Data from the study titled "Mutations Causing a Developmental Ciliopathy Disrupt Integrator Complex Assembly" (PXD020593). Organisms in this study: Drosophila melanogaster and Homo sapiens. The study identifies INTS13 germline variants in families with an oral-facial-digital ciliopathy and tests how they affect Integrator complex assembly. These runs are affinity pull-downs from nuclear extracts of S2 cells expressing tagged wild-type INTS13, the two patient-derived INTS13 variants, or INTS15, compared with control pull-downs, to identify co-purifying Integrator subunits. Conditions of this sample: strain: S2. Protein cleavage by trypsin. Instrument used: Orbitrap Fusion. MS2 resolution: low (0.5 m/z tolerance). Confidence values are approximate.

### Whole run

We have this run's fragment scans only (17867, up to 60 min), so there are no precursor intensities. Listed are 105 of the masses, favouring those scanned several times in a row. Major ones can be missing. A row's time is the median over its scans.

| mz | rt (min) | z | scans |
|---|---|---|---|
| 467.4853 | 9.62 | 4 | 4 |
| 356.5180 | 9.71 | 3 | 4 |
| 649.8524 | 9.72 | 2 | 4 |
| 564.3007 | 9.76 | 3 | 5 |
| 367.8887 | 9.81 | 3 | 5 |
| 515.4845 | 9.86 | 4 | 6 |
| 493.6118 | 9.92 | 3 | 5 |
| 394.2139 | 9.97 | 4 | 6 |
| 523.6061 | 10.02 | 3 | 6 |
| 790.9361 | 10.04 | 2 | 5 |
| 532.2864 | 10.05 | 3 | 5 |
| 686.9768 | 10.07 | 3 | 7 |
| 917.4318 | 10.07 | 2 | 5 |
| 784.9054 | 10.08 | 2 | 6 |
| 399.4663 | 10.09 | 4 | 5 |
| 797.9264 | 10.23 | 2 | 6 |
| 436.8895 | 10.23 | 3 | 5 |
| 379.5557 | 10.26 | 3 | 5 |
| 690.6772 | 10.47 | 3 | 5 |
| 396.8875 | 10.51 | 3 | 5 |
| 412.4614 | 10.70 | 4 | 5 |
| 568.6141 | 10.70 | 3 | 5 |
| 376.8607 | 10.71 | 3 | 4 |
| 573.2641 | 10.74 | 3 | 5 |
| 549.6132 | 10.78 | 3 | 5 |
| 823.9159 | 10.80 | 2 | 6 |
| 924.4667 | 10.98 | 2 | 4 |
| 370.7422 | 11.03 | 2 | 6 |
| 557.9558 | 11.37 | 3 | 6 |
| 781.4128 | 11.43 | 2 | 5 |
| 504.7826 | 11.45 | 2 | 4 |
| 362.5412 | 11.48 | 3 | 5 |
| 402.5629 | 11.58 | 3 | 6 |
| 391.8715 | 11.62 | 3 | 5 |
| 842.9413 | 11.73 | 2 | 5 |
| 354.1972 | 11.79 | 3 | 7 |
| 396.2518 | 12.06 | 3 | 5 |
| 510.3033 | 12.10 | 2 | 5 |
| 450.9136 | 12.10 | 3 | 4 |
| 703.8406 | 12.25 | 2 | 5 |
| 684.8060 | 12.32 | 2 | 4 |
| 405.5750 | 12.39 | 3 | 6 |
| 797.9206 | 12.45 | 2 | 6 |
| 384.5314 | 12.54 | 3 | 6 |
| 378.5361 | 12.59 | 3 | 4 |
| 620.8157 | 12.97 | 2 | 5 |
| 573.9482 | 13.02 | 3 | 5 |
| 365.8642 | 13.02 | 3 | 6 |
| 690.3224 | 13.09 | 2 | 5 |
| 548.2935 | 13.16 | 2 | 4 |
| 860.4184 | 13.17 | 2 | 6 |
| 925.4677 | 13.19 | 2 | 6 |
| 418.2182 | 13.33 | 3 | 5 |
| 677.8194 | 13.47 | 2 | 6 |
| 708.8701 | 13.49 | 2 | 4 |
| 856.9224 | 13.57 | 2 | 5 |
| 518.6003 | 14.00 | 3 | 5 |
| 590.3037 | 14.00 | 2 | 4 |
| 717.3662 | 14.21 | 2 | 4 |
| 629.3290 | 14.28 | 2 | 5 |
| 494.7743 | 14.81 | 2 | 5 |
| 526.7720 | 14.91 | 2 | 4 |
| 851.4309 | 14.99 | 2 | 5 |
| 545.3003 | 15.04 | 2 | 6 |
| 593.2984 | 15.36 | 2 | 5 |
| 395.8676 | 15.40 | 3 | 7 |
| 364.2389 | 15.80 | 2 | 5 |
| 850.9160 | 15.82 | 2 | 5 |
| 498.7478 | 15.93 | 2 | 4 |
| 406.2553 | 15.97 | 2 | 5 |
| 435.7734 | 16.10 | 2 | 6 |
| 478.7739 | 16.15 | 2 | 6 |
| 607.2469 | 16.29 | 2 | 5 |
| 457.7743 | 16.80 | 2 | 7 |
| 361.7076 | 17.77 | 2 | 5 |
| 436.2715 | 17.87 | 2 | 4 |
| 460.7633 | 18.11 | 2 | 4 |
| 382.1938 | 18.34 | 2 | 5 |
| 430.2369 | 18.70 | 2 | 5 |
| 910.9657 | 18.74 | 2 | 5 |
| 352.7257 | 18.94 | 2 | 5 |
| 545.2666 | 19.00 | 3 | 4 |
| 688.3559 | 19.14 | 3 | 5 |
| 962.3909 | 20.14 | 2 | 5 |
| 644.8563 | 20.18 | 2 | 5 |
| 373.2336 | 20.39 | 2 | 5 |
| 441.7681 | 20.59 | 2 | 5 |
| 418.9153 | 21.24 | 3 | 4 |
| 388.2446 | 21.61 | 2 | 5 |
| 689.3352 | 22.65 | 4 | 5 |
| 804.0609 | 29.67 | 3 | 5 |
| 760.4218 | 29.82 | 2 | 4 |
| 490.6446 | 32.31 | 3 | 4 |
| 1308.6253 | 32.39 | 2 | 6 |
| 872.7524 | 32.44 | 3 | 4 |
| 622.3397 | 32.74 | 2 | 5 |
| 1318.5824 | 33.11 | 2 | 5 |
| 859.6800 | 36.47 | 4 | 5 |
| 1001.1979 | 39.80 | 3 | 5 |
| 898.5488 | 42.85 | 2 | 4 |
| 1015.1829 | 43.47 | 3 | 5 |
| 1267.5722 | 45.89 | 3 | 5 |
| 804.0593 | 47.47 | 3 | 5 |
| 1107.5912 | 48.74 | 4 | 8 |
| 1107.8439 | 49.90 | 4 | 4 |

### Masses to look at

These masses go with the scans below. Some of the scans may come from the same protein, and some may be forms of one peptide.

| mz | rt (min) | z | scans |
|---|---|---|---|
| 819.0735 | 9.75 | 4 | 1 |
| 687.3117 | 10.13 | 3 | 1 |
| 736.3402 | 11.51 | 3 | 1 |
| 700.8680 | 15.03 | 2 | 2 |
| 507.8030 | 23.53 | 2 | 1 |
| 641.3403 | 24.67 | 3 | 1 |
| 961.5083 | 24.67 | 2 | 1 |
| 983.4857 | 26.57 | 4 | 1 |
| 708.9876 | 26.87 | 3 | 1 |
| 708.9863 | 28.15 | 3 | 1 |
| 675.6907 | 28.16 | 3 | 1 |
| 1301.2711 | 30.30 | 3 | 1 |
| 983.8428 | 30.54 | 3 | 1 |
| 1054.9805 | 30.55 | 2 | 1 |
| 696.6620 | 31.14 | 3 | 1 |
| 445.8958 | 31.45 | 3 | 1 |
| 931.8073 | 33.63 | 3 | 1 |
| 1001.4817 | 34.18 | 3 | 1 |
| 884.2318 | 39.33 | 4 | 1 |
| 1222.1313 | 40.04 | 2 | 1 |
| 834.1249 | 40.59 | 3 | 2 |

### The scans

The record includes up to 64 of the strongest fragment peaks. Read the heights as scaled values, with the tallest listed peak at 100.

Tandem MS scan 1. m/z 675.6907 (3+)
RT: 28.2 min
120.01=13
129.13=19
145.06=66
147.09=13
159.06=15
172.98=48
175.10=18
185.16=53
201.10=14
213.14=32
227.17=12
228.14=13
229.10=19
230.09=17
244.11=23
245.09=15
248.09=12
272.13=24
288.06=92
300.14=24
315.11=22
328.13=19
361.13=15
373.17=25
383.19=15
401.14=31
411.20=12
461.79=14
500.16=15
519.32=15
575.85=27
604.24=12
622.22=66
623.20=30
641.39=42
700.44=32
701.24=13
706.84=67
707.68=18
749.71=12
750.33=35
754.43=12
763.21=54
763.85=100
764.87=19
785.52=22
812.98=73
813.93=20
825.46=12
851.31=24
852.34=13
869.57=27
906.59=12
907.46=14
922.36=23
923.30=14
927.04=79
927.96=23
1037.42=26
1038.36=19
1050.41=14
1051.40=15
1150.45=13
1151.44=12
Putative IDs:
1) TADLVLMMLDATKPNVHR [almost certain, 99%]
Assigned peaks:
a_2: 145.06
b_2: 172.98
y_1: 175.10
b_3: 288.06
b_4-H2O: 383.19
b_4: 401.14
y_3: 411.20
y_8 2+: 461.79
b_5: 500.16
y_9 2+: 519.32
y_10 2+: 575.85
y_5-H2O: 604.24
y_5: 622.22
y_5 13C: 623.20
y_11 2+: 641.39
y_12 2+: 706.84
y_6: 750.33
y_13-H2O 2+: 754.43
y_13 2+: 763.85
y_14 2+: 812.98
y_7: 851.31
y_7 13C: 852.34
y_15 2+: 869.57
y_8: 922.36
y_8 13C: 923.30
y_16 2+: 927.04
y_9: 1037.42
y_9 13C: 1038.36
y_10: 1150.45
y_10 13C: 1151.44

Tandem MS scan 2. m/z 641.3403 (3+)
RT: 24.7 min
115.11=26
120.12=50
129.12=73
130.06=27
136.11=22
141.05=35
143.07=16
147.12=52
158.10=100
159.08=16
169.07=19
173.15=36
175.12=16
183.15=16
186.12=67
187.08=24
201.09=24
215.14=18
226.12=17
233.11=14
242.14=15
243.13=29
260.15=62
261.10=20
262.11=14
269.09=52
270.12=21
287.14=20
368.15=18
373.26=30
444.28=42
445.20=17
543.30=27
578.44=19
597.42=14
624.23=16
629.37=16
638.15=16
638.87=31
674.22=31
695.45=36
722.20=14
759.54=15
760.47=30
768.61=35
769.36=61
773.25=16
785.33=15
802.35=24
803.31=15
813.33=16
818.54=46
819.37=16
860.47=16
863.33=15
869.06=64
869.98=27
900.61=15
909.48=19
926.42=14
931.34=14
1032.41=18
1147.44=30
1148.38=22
Putative IDs:
1) NATVFNKDTEQMVAILK [almost certain, 99%]
Assigned peaks:
imm(F): 120.12
y_1-H2O: 129.12
y_1: 147.12
a_2: 158.10
b_2-NH3: 169.07
b_2: 186.12
y_2-H2O: 242.14
y_2-NH3: 243.13
y_2: 260.15
b_3-H2O: 269.09
b_3: 287.14
b_4-H2O: 368.15
y_3: 373.26
y_4: 444.28
y_4 13C: 445.20
y_5: 543.30
y_6: 674.22
y_12 2+: 695.45
y_13 2+: 769.36
y_7: 802.35
y_7 13C: 803.31
y_14 2+: 818.54
y_15 2+: 869.06
y_8: 931.34
y_9: 1032.41
y_10: 1147.44
y_10 13C: 1148.38

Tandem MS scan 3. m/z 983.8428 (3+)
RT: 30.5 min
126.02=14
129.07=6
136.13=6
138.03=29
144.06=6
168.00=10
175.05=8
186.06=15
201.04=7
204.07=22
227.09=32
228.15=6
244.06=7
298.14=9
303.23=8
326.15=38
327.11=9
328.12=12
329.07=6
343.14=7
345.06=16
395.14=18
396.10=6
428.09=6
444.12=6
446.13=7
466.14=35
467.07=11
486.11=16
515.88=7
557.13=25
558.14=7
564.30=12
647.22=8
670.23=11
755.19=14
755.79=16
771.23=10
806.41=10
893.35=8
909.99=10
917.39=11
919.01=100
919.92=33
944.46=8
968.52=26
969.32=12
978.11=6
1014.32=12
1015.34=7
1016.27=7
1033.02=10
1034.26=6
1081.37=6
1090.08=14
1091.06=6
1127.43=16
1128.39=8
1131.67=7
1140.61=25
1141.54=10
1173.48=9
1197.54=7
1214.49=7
Putative IDs:
1) [+42.0106]-ALVC[+57.0215]ALTNEVPETPVVSPHSGAVFEKR [almost certain, 99%]
Assigned peaks:
y_1: 175.05
b_2: 227.09
a_3: 298.14
y_2: 303.23
b_3: 326.15
b_4: 486.11
y_9 2+: 515.88
b_5: 557.13
b_5 13C: 558.14
y_10 2+: 564.30
b_6: 670.23
y_14 2+: 755.79
b_7: 771.23
y_7: 806.41
y_8: 893.35
y_17-H2O 2+: 909.99
y_17 2+: 919.01
y_18 2+: 968.52
b_9: 1014.32
b_9 13C: 1015.34
y_19 2+: 1033.02
y_20 2+: 1090.08
y_10: 1127.43
y_10 13C: 1128.39
y_21-H2O 2+: 1131.67
y_21 2+: 1140.61
y_11: 1214.49

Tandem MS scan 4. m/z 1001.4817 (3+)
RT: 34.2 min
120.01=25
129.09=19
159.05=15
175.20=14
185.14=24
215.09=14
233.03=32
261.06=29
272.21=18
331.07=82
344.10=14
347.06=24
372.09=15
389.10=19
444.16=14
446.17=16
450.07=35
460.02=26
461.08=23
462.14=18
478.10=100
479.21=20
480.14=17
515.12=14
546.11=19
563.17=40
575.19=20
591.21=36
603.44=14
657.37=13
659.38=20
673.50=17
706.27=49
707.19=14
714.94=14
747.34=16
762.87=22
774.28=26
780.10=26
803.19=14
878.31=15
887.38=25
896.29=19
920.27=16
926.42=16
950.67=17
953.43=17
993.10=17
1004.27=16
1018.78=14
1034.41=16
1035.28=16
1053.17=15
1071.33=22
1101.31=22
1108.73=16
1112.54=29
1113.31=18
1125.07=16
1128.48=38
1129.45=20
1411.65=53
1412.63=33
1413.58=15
Putative IDs:
1) IFNAEVLFREDC[+57.0215]TEDEFIDVVTANR [almost certain, 99%]
Assigned peaks:
imm(F): 120.01
a_2: 233.03
b_2: 261.06
a_3: 347.06
y_4-NH3 or y_8 2+: 444.16
b_4: 446.17
b_5: 575.19
y_6: 659.38
y_7: 774.28
y_8: 887.38
b_15 2+: 920.27
y_9: 1034.41
y_18 2+: 1108.73

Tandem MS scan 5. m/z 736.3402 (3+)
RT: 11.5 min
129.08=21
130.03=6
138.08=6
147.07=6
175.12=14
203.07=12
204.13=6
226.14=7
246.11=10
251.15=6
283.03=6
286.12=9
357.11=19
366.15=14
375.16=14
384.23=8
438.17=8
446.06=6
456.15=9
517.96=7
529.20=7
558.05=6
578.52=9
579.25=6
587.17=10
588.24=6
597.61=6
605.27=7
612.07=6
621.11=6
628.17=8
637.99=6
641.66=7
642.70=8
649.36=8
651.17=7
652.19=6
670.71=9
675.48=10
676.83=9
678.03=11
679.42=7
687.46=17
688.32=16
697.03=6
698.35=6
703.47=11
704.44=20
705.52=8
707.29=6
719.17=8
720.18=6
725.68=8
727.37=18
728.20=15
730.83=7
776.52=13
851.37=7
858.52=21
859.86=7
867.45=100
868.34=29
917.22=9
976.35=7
Putative IDs:
1) TTTAVPGAGTPESSDDDNSTKR [highly likely, 90%]
Assigned peaks:
y_1: 175.12
b_2: 203.07
y_4 2+: 246.11
b_4-H2O: 357.11
b_4: 375.16
b_5-H2O: 456.15
y_5: 605.27
b_7: 628.17
b_15-H2O 2+: 678.03
y_17 2+: 867.45
y_18 2+: 917.22

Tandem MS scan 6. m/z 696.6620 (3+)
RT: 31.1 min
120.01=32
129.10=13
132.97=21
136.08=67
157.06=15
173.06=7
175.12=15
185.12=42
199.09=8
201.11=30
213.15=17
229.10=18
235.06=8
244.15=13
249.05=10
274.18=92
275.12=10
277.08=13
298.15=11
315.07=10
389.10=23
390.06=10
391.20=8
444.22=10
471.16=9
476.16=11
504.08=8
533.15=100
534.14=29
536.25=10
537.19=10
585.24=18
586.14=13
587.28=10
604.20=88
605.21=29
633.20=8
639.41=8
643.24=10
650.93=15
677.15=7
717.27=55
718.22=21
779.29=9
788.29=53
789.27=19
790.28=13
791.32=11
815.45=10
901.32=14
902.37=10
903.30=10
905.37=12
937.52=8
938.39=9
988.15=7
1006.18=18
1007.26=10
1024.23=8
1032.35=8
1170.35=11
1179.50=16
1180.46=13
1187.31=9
Putative IDs:
1) DLC[+57.0215]FDQSGTYLAIAGSDVR [almost certain, 99%]
Assigned peaks:
imm(F): 120.01
imm(Y): 136.08
y_1-H2O: 157.06
y_1: 175.12
a_2: 201.11
b_2: 229.10
y_2: 274.18
y_3 or b_3: 389.10
y_4: 476.16
y_5: 533.15
y_5 13C: 534.14
b_4: 536.25
b_10-H2O 2+: 585.24
y_6: 604.20
y_6 13C: 605.21
b_5-H2O: 633.20
b_11 2+ or b_5: 650.93
b_12-H2O 2+: 677.15
y_7: 717.27
y_7 13C: 718.22
b_6: 779.29
y_8: 788.29
y_8 13C: 789.27
y_9: 901.32
y_9 13C: 902.37
b_9: 1024.23
b_10: 1187.31

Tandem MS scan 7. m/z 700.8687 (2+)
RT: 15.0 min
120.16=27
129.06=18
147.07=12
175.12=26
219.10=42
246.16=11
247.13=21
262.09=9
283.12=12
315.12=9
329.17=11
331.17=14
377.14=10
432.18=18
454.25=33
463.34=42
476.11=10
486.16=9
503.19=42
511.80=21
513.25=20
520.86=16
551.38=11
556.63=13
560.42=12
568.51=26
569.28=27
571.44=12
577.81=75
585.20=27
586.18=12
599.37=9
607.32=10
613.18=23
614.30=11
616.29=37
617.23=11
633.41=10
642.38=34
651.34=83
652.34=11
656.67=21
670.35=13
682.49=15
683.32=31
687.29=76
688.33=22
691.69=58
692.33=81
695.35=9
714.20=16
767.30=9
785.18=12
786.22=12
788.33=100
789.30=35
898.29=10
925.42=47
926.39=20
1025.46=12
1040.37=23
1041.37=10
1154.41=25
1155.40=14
Putative IDs:
1) VFNDHTALATGVR [almost certain, 99%]
Assigned peaks:
y_1: 175.12
a_2: 219.10
b_2: 247.13
y_3: 331.17
y_4: 432.18
y_9 2+: 463.34
b_4: 476.11
y_5-NH3: 486.16
y_5: 503.19
y_10 2+: 520.86
y_11 2+: 577.81
a_5: 585.20
b_5: 613.18
b_5 13C: 614.30
y_6: 616.29
y_6 13C: 617.23
y_12 2+: 651.34
y_7: 687.29
y_7 13C: 688.33
p-H2O 2+: 691.69
b_6: 714.20
b_7-H2O: 767.30
b_7: 785.18
y_8: 788.33
y_8 13C: 789.30
b_8: 898.29
y_9: 925.42
y_9 13C: 926.39
y_10: 1040.37
y_10 13C: 1041.37
y_11: 1154.41
y_11 13C: 1155.40

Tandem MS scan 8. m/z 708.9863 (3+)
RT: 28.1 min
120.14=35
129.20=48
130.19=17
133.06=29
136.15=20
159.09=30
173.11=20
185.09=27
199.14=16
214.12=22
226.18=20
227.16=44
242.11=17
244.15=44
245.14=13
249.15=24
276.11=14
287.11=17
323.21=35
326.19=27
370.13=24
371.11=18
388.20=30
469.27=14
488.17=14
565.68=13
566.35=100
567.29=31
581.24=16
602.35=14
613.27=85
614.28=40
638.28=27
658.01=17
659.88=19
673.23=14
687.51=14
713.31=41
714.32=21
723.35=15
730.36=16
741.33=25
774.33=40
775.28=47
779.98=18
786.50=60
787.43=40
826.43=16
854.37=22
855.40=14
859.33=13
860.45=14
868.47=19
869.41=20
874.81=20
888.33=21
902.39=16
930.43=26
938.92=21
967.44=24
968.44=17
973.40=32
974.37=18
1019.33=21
Putative IDs:
1) TM[+15.9949]QDEWDALMIHSFTQR [almost certain, 99%]
Assigned peaks:
imm(F): 120.14
imm(W): 159.09
b_2: 249.15
y_4 2+: 276.11
y_6 2+: 388.20
y_10 2+: 602.35
y_5: 638.28
y_11 2+: 659.88
y_6: 775.28
y_14 2+: 874.81
y_7: 888.33
y_15 2+: 938.92
y_8: 1019.33

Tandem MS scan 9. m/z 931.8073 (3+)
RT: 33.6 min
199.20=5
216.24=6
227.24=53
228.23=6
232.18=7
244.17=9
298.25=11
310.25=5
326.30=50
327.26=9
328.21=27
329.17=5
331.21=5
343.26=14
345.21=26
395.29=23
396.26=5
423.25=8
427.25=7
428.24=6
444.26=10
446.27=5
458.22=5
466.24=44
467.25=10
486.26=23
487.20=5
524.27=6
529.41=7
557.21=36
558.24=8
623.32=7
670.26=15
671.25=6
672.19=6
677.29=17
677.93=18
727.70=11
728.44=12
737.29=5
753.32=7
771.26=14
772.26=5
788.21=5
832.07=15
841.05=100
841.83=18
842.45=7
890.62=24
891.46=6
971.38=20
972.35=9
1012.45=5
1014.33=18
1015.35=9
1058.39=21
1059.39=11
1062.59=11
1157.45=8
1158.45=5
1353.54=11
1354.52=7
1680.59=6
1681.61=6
Compared with scan 3, this peptide measures about 156.11 Da lighter. Recurring here: scan 3's b_2, b_3, b_5, b_6, b_7 and b_9. Moved by the same mass, divided by the ion's charge: that scan's y_8 to 737.29 (y_7 here), y_10 to 971.38 (y_9 here), y_11 to 1058.39 (y_10 here), y_14 2+ to 677.29 (y_13 2+ here), y_17 2+ to 841.05 (y_16 2+ here).
Putative IDs:
1) [+42.0106]-ALVC[+57.0215]ALTNEVPETPVVSPHSGAVFEK [almost certain, 99%]
Assigned peaks:
a_2: 199.20
b_2: 227.24
a_3: 298.25
b_3: 326.30
y_3: 423.25
a_4: 458.22
b_4 or y_9 2+: 486.26
b_5: 557.21
b_5 13C: 558.24
b_6: 670.26
b_6 13C: 671.25
y_13 2+: 677.29
y_14 2+: 727.70
y_7: 737.29
b_7-H2O: 753.32
b_7: 771.26
b_7 13C: 772.26
y_16-H2O 2+: 832.07
y_16 2+: 841.05
y_17 2+: 890.62
y_9: 971.38
y_9 13C: 972.35
y_19 2+: 1012.45
b_9: 1014.33
b_9 13C: 1015.35
y_10: 1058.39
y_10 13C: 1059.39
y_20 2+: 1062.59
y_11: 1157.45
y_11 13C: 1158.45
y_13: 1353.54
y_13 13C: 1354.52
y_16: 1680.59
y_16 13C: 1681.61

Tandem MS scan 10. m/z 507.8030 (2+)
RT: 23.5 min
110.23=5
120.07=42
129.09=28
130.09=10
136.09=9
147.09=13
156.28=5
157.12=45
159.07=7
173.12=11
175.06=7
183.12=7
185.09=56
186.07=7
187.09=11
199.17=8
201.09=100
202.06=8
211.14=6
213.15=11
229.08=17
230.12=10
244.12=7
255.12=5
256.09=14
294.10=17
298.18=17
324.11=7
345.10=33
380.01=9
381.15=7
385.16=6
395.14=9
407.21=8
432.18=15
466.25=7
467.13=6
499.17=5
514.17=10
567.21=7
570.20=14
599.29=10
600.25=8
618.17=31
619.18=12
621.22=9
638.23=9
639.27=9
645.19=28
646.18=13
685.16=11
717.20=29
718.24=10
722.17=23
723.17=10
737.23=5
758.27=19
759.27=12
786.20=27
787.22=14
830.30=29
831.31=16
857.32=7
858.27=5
Putative IDs:
1) ALLVWSPTK [almost certain, 99%]
Assigned peaks:
y_1-H2O: 129.09
y_1: 147.09
a_2: 157.12
imm(W): 159.07
b_2: 185.09
b_3: 298.18
y_3: 345.10
y_4: 432.18
y_5: 618.17
y_5 13C: 619.18
y_6: 717.20
y_6 13C: 718.24
y_7: 830.30
y_7 13C: 831.31

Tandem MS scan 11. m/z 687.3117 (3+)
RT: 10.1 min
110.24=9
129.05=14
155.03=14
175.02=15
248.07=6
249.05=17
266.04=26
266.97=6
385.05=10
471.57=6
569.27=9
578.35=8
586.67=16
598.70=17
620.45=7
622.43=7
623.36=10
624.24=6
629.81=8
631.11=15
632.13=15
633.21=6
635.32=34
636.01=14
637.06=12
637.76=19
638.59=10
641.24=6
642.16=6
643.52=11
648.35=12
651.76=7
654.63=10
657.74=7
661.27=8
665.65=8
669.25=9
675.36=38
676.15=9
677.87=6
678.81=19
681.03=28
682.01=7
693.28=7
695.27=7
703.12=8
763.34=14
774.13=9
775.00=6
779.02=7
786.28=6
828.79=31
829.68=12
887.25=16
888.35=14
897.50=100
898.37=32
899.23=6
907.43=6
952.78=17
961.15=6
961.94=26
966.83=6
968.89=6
Putative IDs: unidentified

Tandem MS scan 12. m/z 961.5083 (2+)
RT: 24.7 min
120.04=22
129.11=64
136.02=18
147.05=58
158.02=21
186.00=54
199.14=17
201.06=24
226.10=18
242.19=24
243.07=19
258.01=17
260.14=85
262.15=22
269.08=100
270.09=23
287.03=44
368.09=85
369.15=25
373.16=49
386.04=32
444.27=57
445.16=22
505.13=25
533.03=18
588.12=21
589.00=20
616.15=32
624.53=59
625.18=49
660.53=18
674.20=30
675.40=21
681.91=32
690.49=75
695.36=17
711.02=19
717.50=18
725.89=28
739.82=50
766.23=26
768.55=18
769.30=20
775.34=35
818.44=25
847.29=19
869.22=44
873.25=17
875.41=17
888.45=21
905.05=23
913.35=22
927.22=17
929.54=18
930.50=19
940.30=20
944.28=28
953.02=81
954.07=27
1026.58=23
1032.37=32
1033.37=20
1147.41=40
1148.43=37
The same neutral mass as scan 2, in a different charge state and at about the same time. Shared peaks include that scan's y_2, y_3, y_4, y_6, y_9, y_10, y_12 2+ and y_14 2+.
Putative IDs:
1) NATVFNKDTEQMVAILK [almost certain, 99%]
Assigned peaks:
imm(F): 120.04
y_1: 147.05
a_2: 158.02
b_2: 186.00
y_2: 260.14
b_3-H2O: 269.08
b_3: 287.03
b_4-H2O: 368.09
y_3: 373.16
b_4: 386.04
y_4: 444.27
y_4 13C: 445.16
a_5: 505.13
b_5: 533.03
y_6: 674.20
y_12 2+: 695.36
b_13 2+: 739.82
b_7: 775.34
y_14 2+: 818.44
b_8-NH3: 873.25
b_16 2+: 888.45
y_9: 1032.37
y_9 13C: 1033.37
y_10: 1147.41

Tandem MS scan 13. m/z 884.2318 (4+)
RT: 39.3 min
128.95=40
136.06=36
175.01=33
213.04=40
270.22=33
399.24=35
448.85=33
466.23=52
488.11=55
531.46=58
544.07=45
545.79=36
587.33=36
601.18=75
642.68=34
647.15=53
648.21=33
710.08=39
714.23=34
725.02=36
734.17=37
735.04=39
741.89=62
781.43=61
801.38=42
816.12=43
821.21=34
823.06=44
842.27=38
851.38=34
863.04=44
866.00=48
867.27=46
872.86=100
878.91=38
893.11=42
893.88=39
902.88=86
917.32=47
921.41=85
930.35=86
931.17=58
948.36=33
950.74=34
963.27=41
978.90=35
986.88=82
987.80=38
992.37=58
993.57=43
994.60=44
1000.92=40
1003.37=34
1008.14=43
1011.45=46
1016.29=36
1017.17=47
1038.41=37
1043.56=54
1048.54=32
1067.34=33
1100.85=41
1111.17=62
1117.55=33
Putative IDs:
1) AGQHAGLVITIMQQLIESTGKEQEEQLLTVLR [highly likely, 90%]
Assigned peaks:
b_2: 128.95
y_1: 175.01
y_2-H2O: 270.22
b_11 2+: 531.46
b_14 2+: 725.02
b_15 2+ or y_20 3+: 781.43
b_17 2+: 902.88
y_9: 1100.85

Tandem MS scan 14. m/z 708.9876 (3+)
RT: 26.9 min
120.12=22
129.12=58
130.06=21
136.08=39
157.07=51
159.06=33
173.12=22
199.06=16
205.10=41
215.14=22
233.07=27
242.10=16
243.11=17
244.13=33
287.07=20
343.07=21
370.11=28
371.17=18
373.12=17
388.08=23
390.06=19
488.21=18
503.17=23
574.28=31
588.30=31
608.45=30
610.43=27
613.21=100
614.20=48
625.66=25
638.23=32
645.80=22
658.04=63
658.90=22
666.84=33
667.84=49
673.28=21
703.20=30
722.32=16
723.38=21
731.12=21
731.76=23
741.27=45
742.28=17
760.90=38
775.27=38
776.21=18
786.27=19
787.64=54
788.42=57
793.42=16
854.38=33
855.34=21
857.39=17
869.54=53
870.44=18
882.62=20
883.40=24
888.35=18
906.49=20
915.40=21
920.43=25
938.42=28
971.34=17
Putative IDs:
1) TMQDEWDALM[+15.9949]IHSFTQR [almost certain, 99%]
Assigned peaks:
imm(F): 120.12
y_1-H2O: 157.07
imm(W): 159.06
a_2: 205.10
b_2-H2O: 215.14
b_2: 233.07
b_3-H2O: 343.07
y_10 2+ or b_10-H2O 2+: 610.43
y_5: 638.23
b_11-H2O 2+: 666.84
y_11 2+: 667.84
p-H2O 3+: 703.20
y_12 2+: 760.90
y_6: 775.27
y_6 13C: 776.21
b_13 2+: 787.64
y_14 2+: 883.40
y_7 or b_7-H2O: 888.35
b_7: 906.49

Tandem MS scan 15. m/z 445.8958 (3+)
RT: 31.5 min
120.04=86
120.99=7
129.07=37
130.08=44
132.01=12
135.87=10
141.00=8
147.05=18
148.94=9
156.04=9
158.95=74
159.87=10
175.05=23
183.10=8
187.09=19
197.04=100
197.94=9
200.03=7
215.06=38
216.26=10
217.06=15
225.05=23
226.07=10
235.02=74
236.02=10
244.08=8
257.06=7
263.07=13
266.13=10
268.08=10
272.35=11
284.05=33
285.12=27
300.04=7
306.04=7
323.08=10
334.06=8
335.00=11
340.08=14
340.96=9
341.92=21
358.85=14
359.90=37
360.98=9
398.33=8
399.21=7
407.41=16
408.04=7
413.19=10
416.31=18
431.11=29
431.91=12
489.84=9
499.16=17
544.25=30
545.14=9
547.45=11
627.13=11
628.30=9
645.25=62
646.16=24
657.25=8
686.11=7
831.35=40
Putative IDs:
1) ELDFWTLFHK [almost certain, 99%]
Assigned peaks:
imm(F): 120.04
y_1-H2O: 129.07
y_1: 147.05
imm(W): 158.95
a_2: 215.06
b_2-H2O: 225.05
y_2: 284.05
y_5 2+: 323.08
b_3-H2O: 340.08
y_6 2+: 416.31
y_3: 431.11
y_3 13C: 431.91
y_7 2+: 489.84
y_4: 544.25
y_4 13C: 545.14
y_8 2+: 547.45
y_5: 645.25
y_5 13C: 646.16
y_6: 831.35

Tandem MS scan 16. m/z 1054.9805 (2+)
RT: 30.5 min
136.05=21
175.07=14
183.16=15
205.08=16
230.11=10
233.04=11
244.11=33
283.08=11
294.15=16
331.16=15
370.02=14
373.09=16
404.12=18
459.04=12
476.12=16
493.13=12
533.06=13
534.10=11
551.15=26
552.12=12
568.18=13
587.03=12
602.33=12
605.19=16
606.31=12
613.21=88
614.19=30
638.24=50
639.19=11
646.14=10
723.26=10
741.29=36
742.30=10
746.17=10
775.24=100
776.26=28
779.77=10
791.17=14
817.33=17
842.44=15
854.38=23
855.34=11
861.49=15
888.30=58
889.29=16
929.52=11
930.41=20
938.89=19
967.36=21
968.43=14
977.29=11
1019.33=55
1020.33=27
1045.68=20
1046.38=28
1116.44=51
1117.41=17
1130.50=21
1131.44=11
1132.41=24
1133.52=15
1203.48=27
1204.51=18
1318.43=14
Relative to scan 8, this peptide measures about 15.99 Da lighter. Shared peaks include that scan's y_5, y_6, y_7, y_8, y_10 2+ and y_15 2+. Moved by the same mass: scan 8's b_2 to 233.04.
Putative IDs:
1) TMQDEWDALMIHSFTQR [almost certain, 99%]
Assigned peaks:
y_1: 175.07
a_2: 205.08
b_2: 233.04
y_3: 404.12
b_4-NH3: 459.04
b_4: 476.12
y_4: 551.15
y_4 13C: 552.12
b_5-H2O: 587.03
y_10 2+: 602.33
b_5: 605.19
y_5: 638.24
y_5 13C: 639.19
y_6: 775.24
y_6 13C: 776.26
b_6: 791.17
y_13 2+: 817.33
y_7: 888.30
y_7 13C: 889.29
y_15 2+: 938.89
b_8: 977.29
y_8: 1019.33
y_8 13C: 1020.33
y_9: 1132.41
y_9 13C: 1133.52
y_10: 1203.48
y_10 13C: 1204.51
y_11: 1318.43

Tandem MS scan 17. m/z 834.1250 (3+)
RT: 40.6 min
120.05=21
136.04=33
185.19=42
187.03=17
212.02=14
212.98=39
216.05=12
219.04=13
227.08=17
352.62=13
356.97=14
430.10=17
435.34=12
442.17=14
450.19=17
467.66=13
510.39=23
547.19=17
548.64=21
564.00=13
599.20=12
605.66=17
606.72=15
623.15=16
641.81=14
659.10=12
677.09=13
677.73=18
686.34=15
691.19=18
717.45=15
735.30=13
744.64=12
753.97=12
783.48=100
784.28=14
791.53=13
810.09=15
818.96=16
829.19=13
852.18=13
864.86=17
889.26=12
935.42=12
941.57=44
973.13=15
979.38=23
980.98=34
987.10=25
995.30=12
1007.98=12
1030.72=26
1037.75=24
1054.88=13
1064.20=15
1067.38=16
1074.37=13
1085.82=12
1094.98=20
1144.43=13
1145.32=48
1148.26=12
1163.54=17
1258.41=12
Putative IDs:
1) VIVESLMYPVSLDILHQIFQR [almost certain, 99%]
Assigned peaks:
imm(F): 120.05
imm(Y): 136.04
a_2: 185.19
b_2: 212.98
y_3: 450.19
y_10 2+: 641.81
y_5: 691.19
y_12 2+: 735.30
y_13 2+: 783.48
y_14 2+: 864.86
b_8: 935.42
y_7: 941.57
y_16 2+: 987.10
y_17 2+: 1030.72
y_18 2+: 1094.98
y_19 2+: 1144.43
b_20 2+: 1163.54

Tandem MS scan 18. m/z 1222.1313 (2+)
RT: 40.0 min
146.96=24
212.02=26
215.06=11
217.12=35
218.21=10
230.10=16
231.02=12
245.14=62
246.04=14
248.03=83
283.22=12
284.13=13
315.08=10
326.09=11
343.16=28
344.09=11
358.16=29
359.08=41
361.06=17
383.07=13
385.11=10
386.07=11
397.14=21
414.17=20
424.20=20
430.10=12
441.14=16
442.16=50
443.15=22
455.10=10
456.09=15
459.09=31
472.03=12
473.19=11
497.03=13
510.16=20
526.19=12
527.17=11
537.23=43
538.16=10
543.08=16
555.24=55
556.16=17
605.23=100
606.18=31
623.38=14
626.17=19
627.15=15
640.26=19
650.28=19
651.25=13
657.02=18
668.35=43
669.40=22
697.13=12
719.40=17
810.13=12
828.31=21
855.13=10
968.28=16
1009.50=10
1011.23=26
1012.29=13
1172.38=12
Putative IDs:
1) GTALVLIC[+57.0215]PQDGVESIANPFITQ [almost certain, 99%]
Assigned peaks:
y_1: 146.96
b_3-H2O: 212.02
b_3: 230.10
y_2: 248.03
a_4: 315.08
b_4: 343.16
y_3: 361.06
a_5: 414.17
b_5-H2O: 424.20
b_5: 442.16
b_6-H2O: 537.23
b_6-H2O 13C: 538.16
b_6: 555.24
b_6 13C: 556.16
y_5: 605.23
y_5 13C: 606.18
a_7: 640.26
b_7-H2O: 650.28
b_7: 668.35
b_7 13C: 669.40
y_6: 719.40
b_8: 828.31

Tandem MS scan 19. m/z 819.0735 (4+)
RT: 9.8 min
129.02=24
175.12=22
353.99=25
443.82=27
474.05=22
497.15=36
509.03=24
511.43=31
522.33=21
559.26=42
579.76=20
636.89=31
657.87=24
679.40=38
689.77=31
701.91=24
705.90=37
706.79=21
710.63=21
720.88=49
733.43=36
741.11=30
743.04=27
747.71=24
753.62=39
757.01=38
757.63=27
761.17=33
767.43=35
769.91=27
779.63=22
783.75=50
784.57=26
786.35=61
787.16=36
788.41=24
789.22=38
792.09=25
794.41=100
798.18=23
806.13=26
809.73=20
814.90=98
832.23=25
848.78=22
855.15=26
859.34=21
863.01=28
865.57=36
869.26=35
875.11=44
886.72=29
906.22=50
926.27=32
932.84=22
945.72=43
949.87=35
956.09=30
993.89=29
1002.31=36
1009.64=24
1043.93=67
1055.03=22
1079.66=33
Putative IDs: unidentified

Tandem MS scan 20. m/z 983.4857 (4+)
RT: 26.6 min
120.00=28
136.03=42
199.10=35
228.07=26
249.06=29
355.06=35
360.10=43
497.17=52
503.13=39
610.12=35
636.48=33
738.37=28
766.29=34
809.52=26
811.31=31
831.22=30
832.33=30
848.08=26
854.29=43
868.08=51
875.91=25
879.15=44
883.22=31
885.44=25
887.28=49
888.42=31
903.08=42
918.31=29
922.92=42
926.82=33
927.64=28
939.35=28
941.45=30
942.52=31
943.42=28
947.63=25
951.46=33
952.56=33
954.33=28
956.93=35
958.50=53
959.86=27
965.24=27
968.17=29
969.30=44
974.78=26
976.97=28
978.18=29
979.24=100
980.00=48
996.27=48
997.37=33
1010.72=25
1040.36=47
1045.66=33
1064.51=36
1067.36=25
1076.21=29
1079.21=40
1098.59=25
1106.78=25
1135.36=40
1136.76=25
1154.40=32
Putative IDs:
1) LIQTC[+57.0215]ENKPYNHYHLVDYLTGVYLEEQLHGQR [highly likely, 90%]
Assigned peaks:
imm(Y): 136.03
a_2: 199.10
y_4 2+: 249.06
b_3: 355.06
y_3: 360.10
y_4: 497.17
y_5: 610.12
y_6: 738.37
b_13 2+ or a_7: 831.22
b_21 3+: 854.29
b_22 3+: 887.28
b_23 3+: 941.45
y_8: 996.27
y_8 13C: 997.37
y_17 2+: 1010.72
b_9-NH3 or y_18 2+: 1067.36
y_19 2+: 1135.36

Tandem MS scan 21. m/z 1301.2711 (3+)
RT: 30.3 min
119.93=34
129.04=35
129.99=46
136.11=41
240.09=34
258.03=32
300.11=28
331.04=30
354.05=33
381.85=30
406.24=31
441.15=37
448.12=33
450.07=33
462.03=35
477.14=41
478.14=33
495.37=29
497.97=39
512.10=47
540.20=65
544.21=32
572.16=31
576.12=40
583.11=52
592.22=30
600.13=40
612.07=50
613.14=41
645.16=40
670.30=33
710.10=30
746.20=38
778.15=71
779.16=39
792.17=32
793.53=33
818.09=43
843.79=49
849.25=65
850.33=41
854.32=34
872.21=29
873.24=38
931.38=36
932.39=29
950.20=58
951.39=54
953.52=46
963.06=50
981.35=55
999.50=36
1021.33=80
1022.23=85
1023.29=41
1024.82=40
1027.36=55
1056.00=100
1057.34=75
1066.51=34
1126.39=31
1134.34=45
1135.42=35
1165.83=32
Putative IDs:
1) EQSNVANFPGHTGPISAISFSENGYYLATAADDAC[+57.0215]VK [highly likely, 90%]
Assigned peaks:
imm(F): 119.93
b_2: 258.03
y_4: 477.14
y_5: 592.22
b_13 2+: 670.30
y_7: 778.15
y_7 13C: 779.16
y_8: 849.25
y_8 13C: 850.33
b_17 2+: 854.32
b_8-H2O: 872.21
y_9: 950.20
y_10: 1021.33
y_11: 1134.34
y_11 13C: 1135.42

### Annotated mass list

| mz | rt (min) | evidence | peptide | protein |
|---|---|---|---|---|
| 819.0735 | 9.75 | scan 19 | unknown | - |
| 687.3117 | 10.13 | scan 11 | unknown | - |
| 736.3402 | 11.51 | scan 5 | TTTAVPGAGTPESSDDDNSTKR | CoRest |
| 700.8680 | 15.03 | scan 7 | VFNDHTALATGVR | Prp19 |
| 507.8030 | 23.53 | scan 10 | ALLVWSPTK | CoRest |
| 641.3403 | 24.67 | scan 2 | NATVFNKDTEQMVAILK | Prp19 |
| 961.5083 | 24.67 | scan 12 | NATVFNKDTEQMVAILK | Prp19 |
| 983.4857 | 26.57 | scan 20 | LIQTC[+57.0215]ENKPYNHYHLVDYLTGVYLEEQLHGQR | Fer1HCH |
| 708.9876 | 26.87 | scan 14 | TMQDEWDALM[+15.9949]IHSFTQR | Prp19 |
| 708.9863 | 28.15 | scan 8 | TM[+15.9949]QDEWDALMIHSFTQR | Prp19 |
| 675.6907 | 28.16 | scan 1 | TADLVLMMLDATKPNVHR | AT06125p (Q9VDV2) |
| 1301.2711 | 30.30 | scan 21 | EQSNVANFPGHTGPISAISFSENGYYLATAADDAC[+57.0215]VK | Prp19 |
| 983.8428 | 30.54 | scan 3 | [+42.0106]-ALVC[+57.0215]ALTNEVPETPVVSPHSGAVFEKR | Prp19 |
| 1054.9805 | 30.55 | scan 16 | TMQDEWDALMIHSFTQR | Prp19 |
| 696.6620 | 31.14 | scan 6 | DLC[+57.0215]FDQSGTYLAIAGSDVR | Prp19 |
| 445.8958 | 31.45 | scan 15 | ELDFWTLFHK | CG14803 |
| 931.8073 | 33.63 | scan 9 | [+42.0106]-ALVC[+57.0215]ALTNEVPETPVVSPHSGAVFEK | Prp19 |
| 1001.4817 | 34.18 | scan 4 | IFNAEVLFREDC[+57.0215]TEDEFIDVVTANR | AT06125p (Q9VDV2) |
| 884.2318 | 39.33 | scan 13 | AGQHAGLVITIMQQLIESTGKEQEEQLLTVLR | CG14803 |
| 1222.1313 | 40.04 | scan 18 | GTALVLIC[+57.0215]PQDGVESIANPFITQ | U6 snRNA-associated Sm-like protein LSm7 (Q1EC09) |
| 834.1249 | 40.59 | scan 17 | VIVESLMYPVSLDILHQIFQR | heph |

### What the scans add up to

- Scans 1 and 4: 2 peptides of AT06125p (Dmel\CG6195, Q9VDV2). These scans cover residues 138-155 and 211-235 of its 363 residues.
- Scans 2, 3, 6, 7, 8, 9, 12, 14, 16 and 21: 7 peptides of Pre-mRNA-processing factor 19 (Prp19, Q7KLW9). These scans cover residues 2-28, 77-93, 246-262, 381-417, 440-458 and 470-482 of its 505 residues.
- Scans 5 and 10: 2 peptides of REST corepressor (CoRest, Q59E36). These scans cover residues 56-77 and 120-128 of its 590 residues.
- Scans 13 and 15: 2 peptides of Protein MMS22-like (CG14803, O46089). These scans cover residues 280-289 and 951-982 of its 1102 residues.